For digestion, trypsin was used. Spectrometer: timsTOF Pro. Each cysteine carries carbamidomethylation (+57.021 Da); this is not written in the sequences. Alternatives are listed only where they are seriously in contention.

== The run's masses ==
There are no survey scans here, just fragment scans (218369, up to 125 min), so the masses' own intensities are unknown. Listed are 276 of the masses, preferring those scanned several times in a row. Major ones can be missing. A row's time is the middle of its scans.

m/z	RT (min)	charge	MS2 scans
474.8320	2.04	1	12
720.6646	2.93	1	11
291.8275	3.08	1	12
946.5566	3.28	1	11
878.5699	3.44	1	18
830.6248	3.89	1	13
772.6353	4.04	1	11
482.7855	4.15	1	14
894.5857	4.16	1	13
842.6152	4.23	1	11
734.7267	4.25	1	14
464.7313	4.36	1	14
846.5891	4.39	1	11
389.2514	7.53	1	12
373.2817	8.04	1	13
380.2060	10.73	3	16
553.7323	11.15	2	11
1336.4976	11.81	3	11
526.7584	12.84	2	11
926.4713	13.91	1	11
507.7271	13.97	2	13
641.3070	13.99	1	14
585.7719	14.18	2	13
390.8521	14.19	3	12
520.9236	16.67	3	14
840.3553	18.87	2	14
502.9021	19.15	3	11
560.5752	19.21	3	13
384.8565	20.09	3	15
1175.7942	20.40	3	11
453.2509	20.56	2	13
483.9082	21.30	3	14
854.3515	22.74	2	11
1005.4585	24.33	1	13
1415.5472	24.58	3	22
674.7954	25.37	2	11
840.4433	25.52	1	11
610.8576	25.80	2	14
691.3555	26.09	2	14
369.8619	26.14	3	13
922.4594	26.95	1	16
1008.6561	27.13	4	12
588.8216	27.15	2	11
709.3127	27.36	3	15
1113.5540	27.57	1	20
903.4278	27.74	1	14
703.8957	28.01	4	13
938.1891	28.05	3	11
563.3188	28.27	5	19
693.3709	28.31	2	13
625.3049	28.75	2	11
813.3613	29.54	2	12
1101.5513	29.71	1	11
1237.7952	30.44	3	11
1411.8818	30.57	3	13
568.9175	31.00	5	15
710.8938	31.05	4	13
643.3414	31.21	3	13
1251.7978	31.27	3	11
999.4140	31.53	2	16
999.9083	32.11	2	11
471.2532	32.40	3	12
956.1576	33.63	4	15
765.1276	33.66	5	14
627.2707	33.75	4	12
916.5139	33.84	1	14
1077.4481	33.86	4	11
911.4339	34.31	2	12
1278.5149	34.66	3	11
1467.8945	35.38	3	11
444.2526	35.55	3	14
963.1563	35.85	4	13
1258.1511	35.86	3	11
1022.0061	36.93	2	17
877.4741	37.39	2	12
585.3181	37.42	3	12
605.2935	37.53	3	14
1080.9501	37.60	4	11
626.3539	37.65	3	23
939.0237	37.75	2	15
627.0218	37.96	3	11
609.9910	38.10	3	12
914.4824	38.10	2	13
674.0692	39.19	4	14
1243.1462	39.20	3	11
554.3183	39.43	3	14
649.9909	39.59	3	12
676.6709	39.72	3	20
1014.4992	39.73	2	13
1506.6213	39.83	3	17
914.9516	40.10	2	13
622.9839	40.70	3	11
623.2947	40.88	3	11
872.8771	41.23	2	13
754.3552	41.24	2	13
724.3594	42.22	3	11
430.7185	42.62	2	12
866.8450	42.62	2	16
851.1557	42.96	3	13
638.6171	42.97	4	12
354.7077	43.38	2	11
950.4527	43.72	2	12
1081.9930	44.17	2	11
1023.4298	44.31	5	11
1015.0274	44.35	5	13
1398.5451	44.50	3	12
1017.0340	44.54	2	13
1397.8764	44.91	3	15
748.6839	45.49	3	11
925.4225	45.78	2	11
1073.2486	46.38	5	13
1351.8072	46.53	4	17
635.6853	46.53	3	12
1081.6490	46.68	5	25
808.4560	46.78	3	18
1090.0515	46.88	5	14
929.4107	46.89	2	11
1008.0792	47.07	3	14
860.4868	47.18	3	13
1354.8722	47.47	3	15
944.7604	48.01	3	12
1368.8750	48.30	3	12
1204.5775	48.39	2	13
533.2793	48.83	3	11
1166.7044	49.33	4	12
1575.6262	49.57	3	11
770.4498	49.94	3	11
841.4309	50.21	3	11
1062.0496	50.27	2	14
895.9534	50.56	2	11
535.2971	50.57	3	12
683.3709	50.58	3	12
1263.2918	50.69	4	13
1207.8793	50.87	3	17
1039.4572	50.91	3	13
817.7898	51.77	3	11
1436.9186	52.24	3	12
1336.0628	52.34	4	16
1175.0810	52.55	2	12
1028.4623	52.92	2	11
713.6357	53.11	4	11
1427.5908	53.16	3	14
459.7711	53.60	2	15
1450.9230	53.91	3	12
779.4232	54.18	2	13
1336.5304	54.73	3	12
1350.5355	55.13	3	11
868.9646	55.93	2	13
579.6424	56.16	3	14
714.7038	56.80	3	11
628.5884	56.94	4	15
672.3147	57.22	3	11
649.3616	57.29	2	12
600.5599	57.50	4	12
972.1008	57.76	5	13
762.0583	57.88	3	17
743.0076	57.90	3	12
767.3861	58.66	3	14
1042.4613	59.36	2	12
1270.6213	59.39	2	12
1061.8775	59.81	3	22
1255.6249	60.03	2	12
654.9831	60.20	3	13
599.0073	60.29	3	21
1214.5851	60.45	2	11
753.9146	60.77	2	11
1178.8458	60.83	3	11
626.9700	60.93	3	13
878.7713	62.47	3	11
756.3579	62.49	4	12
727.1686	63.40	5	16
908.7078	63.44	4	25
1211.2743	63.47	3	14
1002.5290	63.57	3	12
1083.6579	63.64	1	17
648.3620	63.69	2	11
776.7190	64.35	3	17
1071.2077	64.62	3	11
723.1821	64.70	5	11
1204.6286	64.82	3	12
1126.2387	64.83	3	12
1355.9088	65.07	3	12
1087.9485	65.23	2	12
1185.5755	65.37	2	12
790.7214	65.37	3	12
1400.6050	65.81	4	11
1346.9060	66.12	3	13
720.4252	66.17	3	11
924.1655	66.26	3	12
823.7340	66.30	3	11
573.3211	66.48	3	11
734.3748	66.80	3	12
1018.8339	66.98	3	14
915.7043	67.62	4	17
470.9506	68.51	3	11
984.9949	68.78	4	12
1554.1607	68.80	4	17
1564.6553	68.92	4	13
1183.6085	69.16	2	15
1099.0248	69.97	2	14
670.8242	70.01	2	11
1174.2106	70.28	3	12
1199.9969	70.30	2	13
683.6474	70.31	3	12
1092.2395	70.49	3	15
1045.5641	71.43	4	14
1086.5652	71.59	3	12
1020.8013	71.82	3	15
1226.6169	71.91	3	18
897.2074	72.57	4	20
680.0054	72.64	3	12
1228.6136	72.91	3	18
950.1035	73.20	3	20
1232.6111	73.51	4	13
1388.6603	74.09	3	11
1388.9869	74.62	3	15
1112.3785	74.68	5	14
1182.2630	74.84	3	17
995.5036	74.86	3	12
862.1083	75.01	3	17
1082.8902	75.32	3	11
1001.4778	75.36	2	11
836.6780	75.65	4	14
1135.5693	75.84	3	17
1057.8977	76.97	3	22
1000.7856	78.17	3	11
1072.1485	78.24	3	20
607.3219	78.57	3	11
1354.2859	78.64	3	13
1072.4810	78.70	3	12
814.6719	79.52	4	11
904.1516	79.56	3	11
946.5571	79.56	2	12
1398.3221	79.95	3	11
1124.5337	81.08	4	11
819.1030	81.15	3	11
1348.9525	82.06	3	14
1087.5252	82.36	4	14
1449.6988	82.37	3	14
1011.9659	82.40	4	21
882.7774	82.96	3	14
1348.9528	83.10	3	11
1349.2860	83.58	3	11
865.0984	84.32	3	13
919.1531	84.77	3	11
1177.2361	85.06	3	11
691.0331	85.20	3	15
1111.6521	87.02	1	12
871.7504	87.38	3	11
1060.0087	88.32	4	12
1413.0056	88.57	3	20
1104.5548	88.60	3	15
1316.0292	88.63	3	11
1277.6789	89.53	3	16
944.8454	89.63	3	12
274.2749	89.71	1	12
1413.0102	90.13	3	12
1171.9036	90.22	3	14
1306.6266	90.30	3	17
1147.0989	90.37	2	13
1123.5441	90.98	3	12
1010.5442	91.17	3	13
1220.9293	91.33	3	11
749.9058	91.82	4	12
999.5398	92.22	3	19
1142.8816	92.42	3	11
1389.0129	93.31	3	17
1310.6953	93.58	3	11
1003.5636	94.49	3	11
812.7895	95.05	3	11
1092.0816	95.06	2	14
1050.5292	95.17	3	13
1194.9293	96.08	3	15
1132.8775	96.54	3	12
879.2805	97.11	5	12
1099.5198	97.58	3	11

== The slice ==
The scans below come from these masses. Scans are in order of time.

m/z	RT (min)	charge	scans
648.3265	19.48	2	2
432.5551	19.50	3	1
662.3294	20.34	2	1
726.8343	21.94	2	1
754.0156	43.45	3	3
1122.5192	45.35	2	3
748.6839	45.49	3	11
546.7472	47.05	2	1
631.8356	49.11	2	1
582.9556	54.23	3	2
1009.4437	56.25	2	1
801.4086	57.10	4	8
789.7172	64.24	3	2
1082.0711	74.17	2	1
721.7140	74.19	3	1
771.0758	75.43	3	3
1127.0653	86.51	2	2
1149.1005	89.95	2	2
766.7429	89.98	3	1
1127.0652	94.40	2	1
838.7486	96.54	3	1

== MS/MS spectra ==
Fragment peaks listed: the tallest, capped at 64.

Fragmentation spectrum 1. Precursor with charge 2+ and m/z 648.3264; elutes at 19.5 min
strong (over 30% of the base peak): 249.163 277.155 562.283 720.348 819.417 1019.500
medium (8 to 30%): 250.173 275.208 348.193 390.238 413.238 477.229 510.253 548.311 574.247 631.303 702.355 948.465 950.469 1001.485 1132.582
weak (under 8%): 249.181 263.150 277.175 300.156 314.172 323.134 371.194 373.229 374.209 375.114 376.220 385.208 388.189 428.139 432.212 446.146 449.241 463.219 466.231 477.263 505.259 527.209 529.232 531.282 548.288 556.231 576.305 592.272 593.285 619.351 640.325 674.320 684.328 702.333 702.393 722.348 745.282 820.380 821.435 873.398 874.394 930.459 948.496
Peak annotations: y2 +KK = 275.208, y3 +D = 390.238, y4 +D = 505.259, y5 +G = 562.283, y7 +AS = 720.348, y8 +V = 819.417, y9 +E = 948.465, y10 +A = 1019.500, y10^2 = 510.253, y11 +L = 1132.582, b2 +YL = 277.155, b3 +A = 348.193, b4 +E = 477.229, b5 +V = 576.305, y6-18 = 631.303, y7-18 = 702.333, y9-18 = 930.459, y9-17^2 = 466.231, y10-18 = 1001.485, a2 = 249.163, a4 = 449.241, a5 = 548.311, AEV internal = 300.156, LAE internal = 314.172, AEVA internal = 371.194, SGDD internal = 375.114, LAEV internal = 413.238
First choice: YLAEVASGDDKK
ID confidence: 99%
Alternative assignments: none

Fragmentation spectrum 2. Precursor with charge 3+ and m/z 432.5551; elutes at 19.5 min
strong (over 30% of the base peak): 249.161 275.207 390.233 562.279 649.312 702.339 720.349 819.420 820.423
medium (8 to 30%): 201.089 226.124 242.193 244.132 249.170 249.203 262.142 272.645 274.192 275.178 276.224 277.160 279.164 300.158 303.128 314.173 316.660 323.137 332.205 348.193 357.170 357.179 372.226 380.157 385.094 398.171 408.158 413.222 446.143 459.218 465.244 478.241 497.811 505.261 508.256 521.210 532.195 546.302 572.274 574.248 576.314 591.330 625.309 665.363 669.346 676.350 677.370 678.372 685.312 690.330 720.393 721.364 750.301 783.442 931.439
Same neutral mass as scan 1, at another charge and at about the same time. Recurring here: that scan's b3, y2, y3, y4, y5, y7 and y8.
Peak annotations: y2 +KK = 275.207, y3 +D = 390.233, y4 +D = 505.261, y5 +G = 562.279, y6 +S = 649.312, y7 +A = 720.349, y8 +V = 819.420, b3 +YLA = 348.193, y3-18 = 372.226, y4-18^2 = 244.132, y7-18 = 702.339, y9-17 = 931.439, b4-18 = 459.218, a2 = 249.161
First choice: YLAEVASGDDKK
ID confidence: 99%
Alternative assignments: none

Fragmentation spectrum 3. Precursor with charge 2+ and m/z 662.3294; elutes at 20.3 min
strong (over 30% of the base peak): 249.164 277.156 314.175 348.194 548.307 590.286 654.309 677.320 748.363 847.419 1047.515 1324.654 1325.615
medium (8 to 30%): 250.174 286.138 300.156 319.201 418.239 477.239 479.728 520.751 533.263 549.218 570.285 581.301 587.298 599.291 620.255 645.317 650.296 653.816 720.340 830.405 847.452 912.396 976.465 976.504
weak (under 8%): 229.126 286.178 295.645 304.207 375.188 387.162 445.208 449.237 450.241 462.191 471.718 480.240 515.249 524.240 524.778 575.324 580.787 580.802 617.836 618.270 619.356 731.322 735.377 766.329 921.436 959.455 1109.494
Compared with scan 2, this peptide measures about 28.00 Da heavier. Recurring here: scan 2's b3. Shifted by that mass: that scan's y3 to 418.239, y4 to 533.263, y5 to 590.286, y6 to 677.320, y7 to 748.363.
Peak annotations: y3 +DK(+27.99)K = 418.239, y4 +D = 533.263, y5 +G = 590.286, y6 +S = 677.320, y7 +A = 748.363, y8 +V = 847.419, y9 +E = 976.465, y10 +A = 1047.515, y11^2 +L = 580.787, b2 +YL = 277.156, b3 +A = 348.194, b4 +E = 477.239, y2-17 = 286.178, y4-18 = 515.249, y7-17 = 731.322, y8-17 = 830.405, y9-17 = 959.455, y9-18^2 = 479.728, a2 = 249.164, precursor-17^2 = 653.816, AEV internal = 300.156, LAE internal = 314.175
First choice: YLAEVASGDDK(+27.99)K
ID confidence: 80%
Alternative assignments: YLAEVASGDDKK(+27.99), probability 10%

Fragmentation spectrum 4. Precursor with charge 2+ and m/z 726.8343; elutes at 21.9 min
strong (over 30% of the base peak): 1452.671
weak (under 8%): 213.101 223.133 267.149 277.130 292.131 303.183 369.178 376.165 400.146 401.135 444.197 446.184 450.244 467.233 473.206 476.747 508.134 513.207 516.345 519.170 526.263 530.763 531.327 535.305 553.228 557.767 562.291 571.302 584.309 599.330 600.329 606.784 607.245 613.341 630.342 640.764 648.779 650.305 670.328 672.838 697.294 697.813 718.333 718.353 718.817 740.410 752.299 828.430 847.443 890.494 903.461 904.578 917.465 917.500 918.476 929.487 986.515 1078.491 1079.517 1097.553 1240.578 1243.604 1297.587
Peak annotations: y2 +GH = 213.101, y3 +Y = 376.165, y11^2 = 648.779, b8 = 917.500, b10 +CY = 1240.578, b11 +G = 1297.587, b7-18 = 828.430, b8-18^2 = 450.244, precursor-17^2 = 718.333, precursor = 1452.671
First choice: RPIYQSTACYGH
ID confidence: 45%
Alternative assignments: something unlisted, probability 55%

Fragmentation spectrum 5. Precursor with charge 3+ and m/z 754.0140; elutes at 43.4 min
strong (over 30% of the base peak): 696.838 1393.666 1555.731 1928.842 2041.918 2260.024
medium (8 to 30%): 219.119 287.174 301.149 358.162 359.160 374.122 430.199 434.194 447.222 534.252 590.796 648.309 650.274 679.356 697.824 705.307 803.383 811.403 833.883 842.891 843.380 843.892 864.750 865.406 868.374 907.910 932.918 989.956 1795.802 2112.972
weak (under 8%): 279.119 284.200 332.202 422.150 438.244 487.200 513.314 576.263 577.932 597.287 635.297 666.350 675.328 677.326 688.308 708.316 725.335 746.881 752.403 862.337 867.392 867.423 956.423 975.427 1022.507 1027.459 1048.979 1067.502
Peak annotations: no ion series assigned
First choice: no reliable match

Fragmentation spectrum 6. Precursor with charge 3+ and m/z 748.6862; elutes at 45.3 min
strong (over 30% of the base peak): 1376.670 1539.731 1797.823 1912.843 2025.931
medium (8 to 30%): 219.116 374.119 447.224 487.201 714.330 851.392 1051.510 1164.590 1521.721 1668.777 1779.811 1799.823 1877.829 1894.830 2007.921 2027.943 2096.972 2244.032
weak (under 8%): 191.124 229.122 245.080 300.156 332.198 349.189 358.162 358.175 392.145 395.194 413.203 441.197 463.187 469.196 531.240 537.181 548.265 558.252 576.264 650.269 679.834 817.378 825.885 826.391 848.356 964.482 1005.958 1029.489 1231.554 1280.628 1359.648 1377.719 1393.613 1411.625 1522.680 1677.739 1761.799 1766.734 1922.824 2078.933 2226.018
Peak annotations: no ion series assigned
First choice: no reliable match

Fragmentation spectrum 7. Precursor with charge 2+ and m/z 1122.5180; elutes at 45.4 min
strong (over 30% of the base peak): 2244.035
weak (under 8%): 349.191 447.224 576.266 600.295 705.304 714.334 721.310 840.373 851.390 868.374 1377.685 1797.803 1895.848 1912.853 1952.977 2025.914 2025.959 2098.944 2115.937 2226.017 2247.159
Peak annotations: no ion series assigned
First choice: no confident match

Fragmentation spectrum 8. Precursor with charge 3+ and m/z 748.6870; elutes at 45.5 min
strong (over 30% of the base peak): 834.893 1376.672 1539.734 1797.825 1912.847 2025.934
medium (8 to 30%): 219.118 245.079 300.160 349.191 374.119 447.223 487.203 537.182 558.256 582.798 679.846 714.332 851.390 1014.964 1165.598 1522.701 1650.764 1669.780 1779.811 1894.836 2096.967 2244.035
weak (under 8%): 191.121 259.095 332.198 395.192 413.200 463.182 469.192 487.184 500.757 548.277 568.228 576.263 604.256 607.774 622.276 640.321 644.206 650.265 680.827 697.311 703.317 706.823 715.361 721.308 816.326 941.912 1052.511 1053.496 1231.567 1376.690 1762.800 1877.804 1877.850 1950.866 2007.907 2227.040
Peak annotations: no ion series assigned
First choice: none found

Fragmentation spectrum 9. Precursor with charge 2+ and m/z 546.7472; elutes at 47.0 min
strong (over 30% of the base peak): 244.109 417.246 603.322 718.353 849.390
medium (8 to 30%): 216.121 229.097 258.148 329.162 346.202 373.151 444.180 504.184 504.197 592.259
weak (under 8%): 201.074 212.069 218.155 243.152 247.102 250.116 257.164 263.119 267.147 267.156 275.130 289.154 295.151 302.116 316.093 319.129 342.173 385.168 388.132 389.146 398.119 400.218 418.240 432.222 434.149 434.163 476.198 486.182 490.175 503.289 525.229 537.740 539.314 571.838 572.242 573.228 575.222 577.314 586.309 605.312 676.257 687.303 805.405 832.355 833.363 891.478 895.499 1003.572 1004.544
Peak annotations: y3 +AQK = 346.202, y4 +A = 417.246, y5 +W = 603.322, y6 +D = 718.353, y7 +M = 849.390, b2 +GW = 244.109, b4 +MD = 490.175, b5 +W = 676.257, y2-17 = 258.148, y4-17 = 400.218, y5-17 = 586.309, y7-17 = 832.355, precursor-18^2 = 537.740, DW internal = 302.116, WAA internal = 329.162, DWA internal = 373.151
First choice: GWMDWAAQK
ID confidence: 99%
Alternative assignments: none

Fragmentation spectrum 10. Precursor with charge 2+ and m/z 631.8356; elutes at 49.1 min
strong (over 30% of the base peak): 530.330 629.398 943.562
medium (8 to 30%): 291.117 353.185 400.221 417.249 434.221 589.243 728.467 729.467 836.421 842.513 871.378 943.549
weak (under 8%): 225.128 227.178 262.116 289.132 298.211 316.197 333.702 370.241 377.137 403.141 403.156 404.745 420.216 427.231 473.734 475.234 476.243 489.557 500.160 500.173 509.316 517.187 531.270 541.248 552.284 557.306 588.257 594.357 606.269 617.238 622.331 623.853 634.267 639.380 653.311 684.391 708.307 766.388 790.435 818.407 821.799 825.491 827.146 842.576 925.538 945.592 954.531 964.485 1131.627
Peak annotations: y3 +LER = 417.249, y4 +L = 530.330, y5 +V = 629.398, y6 +V = 728.467, y7 +N = 842.513, y8 +T = 943.562, y10 +GM = 1131.627, b6 = 634.267, y3-17 = 400.221, y7-17 = 825.491, y8-18 = 925.538, y10-18^2 = 557.306, b4-18 = 403.141, b5-18 = 517.187, b6-17 = 617.238
First choice: MGMTNVVLLER
ID confidence: 99%
Alternative assignments: none

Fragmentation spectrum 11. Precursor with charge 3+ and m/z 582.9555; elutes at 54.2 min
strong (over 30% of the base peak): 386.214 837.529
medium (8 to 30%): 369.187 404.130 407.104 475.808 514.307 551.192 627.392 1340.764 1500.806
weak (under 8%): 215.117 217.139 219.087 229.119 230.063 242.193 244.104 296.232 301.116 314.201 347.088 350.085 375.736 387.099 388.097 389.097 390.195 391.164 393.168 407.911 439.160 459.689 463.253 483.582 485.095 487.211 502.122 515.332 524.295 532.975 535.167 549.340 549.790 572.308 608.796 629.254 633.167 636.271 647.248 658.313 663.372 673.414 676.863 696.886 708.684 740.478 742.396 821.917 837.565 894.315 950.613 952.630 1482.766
Peak annotations: y4 = 386.214, y5 +K = 514.307, y6 +I = 627.392, y6^2 = 314.201, y7 +I = 740.478, y8 +P = 837.529, y9 +L = 950.613, y9^2 = 475.808, y10^2 +F = 549.340, y12 +NE = 1340.764, y13 +C = 1500.806, b3 +DMC = 407.104, y2-17 = 215.117, y4-17 = 369.187, y13-18 = 1482.766, y13-17^2 = 742.396, b3-18 = 389.097, b5-17 = 633.167, NEF internal = 391.164, CNEF internal = 551.192
First choice: DMCNEFLPIIKPGGR
ID confidence: 99%
Alternative assignments: none

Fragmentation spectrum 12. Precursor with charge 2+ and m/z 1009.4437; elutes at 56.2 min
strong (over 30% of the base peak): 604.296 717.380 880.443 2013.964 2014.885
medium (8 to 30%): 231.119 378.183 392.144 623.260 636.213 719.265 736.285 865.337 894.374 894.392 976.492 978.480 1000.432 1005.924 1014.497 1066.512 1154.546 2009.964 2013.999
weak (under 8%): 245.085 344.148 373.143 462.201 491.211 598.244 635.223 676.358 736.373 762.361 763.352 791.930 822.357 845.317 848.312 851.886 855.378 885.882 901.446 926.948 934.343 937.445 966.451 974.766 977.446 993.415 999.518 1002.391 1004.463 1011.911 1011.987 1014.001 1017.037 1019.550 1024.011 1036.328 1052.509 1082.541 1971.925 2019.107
Peak annotations: y5 = 604.296, y6 +L = 717.380, y7 +Y = 880.443, y8 +W = 1066.512, y12^2 = 763.352, y14^2 +FD = 894.392, b2 +MV = 231.119, b3 +F = 378.183, b6 +DEN = 736.285, b7 +E = 865.337, y14-17^2 = 885.882, b6-17 = 719.265, b7-17 = 848.312, b8-18 = 934.343, precursor-18^2 = 1000.432, LDD internal = 344.148, FDE internal = 392.144, VFDE internal = 491.211
First choice: MVFDENESWYLDDNIK
ID confidence: 99%
Alternative assignments: none

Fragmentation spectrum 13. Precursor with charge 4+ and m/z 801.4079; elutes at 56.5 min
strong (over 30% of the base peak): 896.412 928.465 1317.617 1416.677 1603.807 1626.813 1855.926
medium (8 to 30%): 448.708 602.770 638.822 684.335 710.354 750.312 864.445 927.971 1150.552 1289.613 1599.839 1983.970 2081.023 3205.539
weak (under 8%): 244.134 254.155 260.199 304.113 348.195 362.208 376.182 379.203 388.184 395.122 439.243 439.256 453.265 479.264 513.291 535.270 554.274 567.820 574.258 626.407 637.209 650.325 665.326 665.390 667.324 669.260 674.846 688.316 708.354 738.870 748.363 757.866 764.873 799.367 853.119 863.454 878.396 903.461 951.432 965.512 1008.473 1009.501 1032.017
Peak annotations: y2 +LK = 260.199, y6 = 684.335, y7 +D = 799.367, y8 +P = 896.412, y8^2 = 448.708, y9 +L = 1009.501, y12^2 +PEI = 674.846, b6^2 = 376.182, b9^2 +QMH = 574.258, b10^2 +G = 602.770, b11 +I = 1317.617, b12 +V = 1416.677, b14 +PI = 1626.813, b15^2 +V = 863.454, b16^2 +E = 927.971, b18 +PE = 2081.023, y8-18 = 878.396, b13-18^2 = 748.363, b18-18^2 = 1032.017, PIVE internal = 439.256
First choice: RYASICQMHGIVPIVEPEILPDGDHDLK
ID confidence: 99%
Alternative assignments: none

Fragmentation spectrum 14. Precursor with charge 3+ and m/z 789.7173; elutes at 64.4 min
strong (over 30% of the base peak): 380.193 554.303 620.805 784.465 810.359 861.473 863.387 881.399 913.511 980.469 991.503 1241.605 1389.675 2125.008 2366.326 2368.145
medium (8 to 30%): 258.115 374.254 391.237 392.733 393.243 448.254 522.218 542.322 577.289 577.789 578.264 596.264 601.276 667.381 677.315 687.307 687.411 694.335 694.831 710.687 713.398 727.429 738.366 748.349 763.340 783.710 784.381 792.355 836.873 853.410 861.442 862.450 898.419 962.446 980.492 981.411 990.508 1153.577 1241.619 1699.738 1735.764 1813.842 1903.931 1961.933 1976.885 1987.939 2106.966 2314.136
Peak annotations: no ion series assigned
First choice: not identified

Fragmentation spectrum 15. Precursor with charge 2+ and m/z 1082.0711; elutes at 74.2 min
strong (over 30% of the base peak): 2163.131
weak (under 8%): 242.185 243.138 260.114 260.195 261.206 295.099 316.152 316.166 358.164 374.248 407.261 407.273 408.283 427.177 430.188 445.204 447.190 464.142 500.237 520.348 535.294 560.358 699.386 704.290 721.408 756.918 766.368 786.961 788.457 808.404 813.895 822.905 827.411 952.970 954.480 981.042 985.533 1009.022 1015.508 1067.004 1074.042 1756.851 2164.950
Peak annotations: y2 +LK = 260.195, y3 +F = 407.261, y4 +I = 520.348, y16^2 = 981.042, b3 +SDL = 316.152, b6 +EMQ = 704.290, b15 = 1756.851, b17^2 +FL = 1009.022, y2-18 = 242.185, b4-18 = 427.177, b14-17^2 = 813.895, precursor = 2163.131
First choice: SDLEMQIEGLREELIFLK
ID confidence: 90%
Alternative assignments: none

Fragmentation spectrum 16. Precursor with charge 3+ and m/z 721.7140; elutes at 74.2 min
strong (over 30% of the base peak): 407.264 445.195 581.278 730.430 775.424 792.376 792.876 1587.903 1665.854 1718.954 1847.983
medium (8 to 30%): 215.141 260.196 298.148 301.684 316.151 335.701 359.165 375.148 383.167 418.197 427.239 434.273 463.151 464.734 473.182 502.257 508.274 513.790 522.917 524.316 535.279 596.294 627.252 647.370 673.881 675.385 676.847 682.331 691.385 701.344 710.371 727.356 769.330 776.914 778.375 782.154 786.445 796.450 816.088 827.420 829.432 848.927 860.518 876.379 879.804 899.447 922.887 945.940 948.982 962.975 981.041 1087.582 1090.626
The same neutral mass as scan 15, at another charge and at about the same time. Shared peaks include scan 15's b3, y2, y3 and y16^2.
Peak annotations: y2 +LK = 260.196, y3 +F = 407.264, y8^2 = 524.316, y11^2 +EGL = 673.881, y12^2 +I = 730.430, y13 +Q = 1587.903, y14 +M = 1718.954, y15 +E = 1847.983, y16^2 +L = 981.041, b3 +SDL = 316.151, b4 +E = 445.195, b12^2 = 701.344
First choice: SDLEMQIEGLREELIFLK
ID confidence: 99%
Alternative assignments: none

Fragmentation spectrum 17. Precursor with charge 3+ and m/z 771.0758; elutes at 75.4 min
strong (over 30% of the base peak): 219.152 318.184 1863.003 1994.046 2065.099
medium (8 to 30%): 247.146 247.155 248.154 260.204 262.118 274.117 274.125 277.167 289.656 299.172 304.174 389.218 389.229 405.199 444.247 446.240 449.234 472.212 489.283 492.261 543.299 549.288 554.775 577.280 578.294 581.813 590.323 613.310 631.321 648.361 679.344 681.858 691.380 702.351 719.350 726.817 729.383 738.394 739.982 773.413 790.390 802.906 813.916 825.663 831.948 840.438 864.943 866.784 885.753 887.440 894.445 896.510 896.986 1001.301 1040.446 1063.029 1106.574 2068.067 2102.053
Peak annotations: no ion series assigned
First choice: not identified

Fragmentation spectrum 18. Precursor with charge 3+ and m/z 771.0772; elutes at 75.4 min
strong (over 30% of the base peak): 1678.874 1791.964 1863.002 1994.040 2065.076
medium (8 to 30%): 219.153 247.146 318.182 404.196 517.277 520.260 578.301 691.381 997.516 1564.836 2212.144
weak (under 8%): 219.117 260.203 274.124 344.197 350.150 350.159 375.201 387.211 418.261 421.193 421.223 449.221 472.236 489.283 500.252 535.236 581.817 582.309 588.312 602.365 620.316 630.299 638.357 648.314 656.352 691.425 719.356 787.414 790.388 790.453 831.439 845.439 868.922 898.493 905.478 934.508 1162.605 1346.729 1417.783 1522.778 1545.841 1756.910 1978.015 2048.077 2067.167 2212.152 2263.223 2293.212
Peak annotations: y4 = 418.261, y5 +C = 578.301, y6 +L = 691.381, y7 +V = 790.453, y10^2 +QE(+14.02)N = 588.312, y17 = 1863.002, y18 +M = 1994.040, y18^2 = 997.516, y19 +A = 2065.076, y20 +F = 2212.144, b2 +VF = 247.146, b3 +A = 318.182, b4 +M = 449.221, y7-17^2 = 387.211, y19-17 = 2048.077, a2 = 219.153, LC internal = 274.124
First choice: VFAMSSTLISVQE(+14.02)NVLCTAVK
ID confidence: 35%
Alternative assignments: something unlisted, probability 65%

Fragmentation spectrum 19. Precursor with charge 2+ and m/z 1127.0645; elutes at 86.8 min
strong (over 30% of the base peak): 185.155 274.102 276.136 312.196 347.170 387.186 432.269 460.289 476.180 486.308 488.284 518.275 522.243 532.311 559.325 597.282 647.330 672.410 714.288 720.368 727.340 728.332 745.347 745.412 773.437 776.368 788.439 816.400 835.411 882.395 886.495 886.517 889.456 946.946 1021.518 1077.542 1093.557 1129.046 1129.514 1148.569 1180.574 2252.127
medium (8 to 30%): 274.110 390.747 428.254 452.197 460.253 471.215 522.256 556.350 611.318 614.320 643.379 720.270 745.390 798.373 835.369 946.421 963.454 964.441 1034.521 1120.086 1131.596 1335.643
Peak annotations: y4 = 518.275, y5 +E = 647.330, y6 +E = 776.368, y7 +I = 889.456, y9 +GF = 1093.557, y10 +S = 1180.574, y14^2 = 798.373, b4 = 432.269
First choice: KVFGILDNDASGFIEEEELK
ID confidence: 90%
Alternative assignments: none

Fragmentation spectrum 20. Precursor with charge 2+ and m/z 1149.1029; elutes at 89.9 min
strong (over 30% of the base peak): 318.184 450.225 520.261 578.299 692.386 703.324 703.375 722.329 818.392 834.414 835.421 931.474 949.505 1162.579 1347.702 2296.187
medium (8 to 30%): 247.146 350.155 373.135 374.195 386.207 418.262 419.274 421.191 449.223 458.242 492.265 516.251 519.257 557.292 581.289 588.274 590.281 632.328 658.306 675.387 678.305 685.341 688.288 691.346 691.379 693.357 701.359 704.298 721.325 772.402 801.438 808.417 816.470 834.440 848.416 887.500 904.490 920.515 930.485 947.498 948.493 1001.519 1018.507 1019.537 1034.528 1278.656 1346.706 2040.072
Peak annotations: y4 = 418.262, y5 +C = 578.299, y6 +L = 691.379, y8 +NV = 904.490, y10^2 +QE = 581.289, y12 +SV = 1347.702, b2 +VF = 247.146, b3 +A = 318.184, b4 +M = 449.223, b10-18 = 1019.537, FAM internal = 350.155
First choice: VFAMSSTLISVQENVLCTAVK
ID confidence: 90%
Alternative assignments: none

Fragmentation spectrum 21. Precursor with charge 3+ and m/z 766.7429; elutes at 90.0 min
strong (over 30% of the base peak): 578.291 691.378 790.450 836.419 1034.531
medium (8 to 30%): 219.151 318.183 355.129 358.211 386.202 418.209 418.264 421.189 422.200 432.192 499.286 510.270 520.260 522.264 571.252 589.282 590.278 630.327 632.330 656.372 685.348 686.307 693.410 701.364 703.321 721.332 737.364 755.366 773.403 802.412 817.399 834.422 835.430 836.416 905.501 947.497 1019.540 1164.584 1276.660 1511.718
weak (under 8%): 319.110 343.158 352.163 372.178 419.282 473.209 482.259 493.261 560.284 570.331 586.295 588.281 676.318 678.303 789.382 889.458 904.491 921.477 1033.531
Peak annotations: y4 = 418.264, y5 +C = 578.291, y6 +L = 691.378, y7 +V = 790.450, y8 +N = 904.491, y9 +E = 1033.531, b3 +VFA = 318.183, y5-18 = 560.284, a2 = 219.151, ENV internal = 343.158, CTAV internal = 432.192, y8 iso1 = 905.501, y9 iso1 = 1034.531
First choice: VFAMSSTLISVQENVLCTAVK isolated at M+1
ID confidence: 85%
Alternative assignments: something unlisted, probability 15%

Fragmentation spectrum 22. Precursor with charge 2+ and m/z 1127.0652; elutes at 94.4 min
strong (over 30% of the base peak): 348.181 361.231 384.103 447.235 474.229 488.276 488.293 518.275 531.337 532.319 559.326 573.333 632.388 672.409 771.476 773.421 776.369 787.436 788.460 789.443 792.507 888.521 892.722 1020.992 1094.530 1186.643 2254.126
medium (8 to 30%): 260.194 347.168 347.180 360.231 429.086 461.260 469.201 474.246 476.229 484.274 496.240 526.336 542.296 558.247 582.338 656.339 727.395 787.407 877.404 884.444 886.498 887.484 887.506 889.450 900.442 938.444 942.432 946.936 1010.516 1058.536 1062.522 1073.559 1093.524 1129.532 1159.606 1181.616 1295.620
The same precursor as scan 19, but 8 min later. Shared peaks include scan 19's y4, y6 and y7.
Peak annotations: y2 +LK = 260.194, y4 +EE = 518.275, y6 +EE = 776.369, y7 +I = 889.450, y9 +GF = 1093.524, b8 = 887.506, b10 +DA = 1073.559
First choice: KVFGILDNDASGFIEEEELK
ID confidence: 90%
Alternative assignments: none

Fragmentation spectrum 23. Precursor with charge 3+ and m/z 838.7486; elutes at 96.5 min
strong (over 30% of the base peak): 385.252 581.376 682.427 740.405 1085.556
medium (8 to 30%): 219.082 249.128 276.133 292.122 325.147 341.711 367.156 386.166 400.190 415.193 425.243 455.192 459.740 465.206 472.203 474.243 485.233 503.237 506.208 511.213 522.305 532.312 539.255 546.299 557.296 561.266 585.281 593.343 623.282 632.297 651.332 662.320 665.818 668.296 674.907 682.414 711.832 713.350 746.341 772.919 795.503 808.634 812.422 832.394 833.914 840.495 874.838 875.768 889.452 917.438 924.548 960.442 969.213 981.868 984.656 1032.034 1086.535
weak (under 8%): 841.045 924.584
Peak annotations: y4 = 522.305, y5 +A = 593.343, y6 +F = 740.405, y9 +DMV = 1085.556, b4 = 472.203, b5 +L = 585.281, b6 +Q = 713.350, b8 +FG = 917.438, a5 = 557.296, QDLQ internal = 485.233
First choice: DIQDLQFGVEQGVDMVFASFIR
ID confidence: 90%
Alternative assignments: none

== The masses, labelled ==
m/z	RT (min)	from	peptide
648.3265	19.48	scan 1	YLAEVASGDDKK
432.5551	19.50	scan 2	YLAEVASGDDKK
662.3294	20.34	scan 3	YLAEVASGDDK(+27.99)K (site uncertain)
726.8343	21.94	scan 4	RPIYQSTACYGH (only a guess)
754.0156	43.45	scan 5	not assigned
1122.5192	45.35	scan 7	not assigned
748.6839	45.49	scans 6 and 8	not assigned
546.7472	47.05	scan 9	GWMDWAAQK
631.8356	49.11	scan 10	MGMTNVVLLER
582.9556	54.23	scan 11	DMCNEFLPIIKPGGR
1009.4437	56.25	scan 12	MVFDENESWYLDDNIK
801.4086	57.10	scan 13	RYASICQMHGIVPIVEPEILPDGDHDLK
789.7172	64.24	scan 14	not assigned
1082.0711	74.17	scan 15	SDLEMQIEGLREELIFLK
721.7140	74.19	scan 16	SDLEMQIEGLREELIFLK
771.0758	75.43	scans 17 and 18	VFAMSSTLISVQE(+14.02)NVLCTAVK (only a guess)
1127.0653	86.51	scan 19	KVFGILDNDASGFIEEEELK
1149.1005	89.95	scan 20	VFAMSSTLISVQENVLCTAVK
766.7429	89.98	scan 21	VFAMSSTLISVQENVLCTAVK isolated at M+1
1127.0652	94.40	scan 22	KVFGILDNDASGFIEEEELK
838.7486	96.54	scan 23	DIQDLQFGVEQGVDMVFASFIR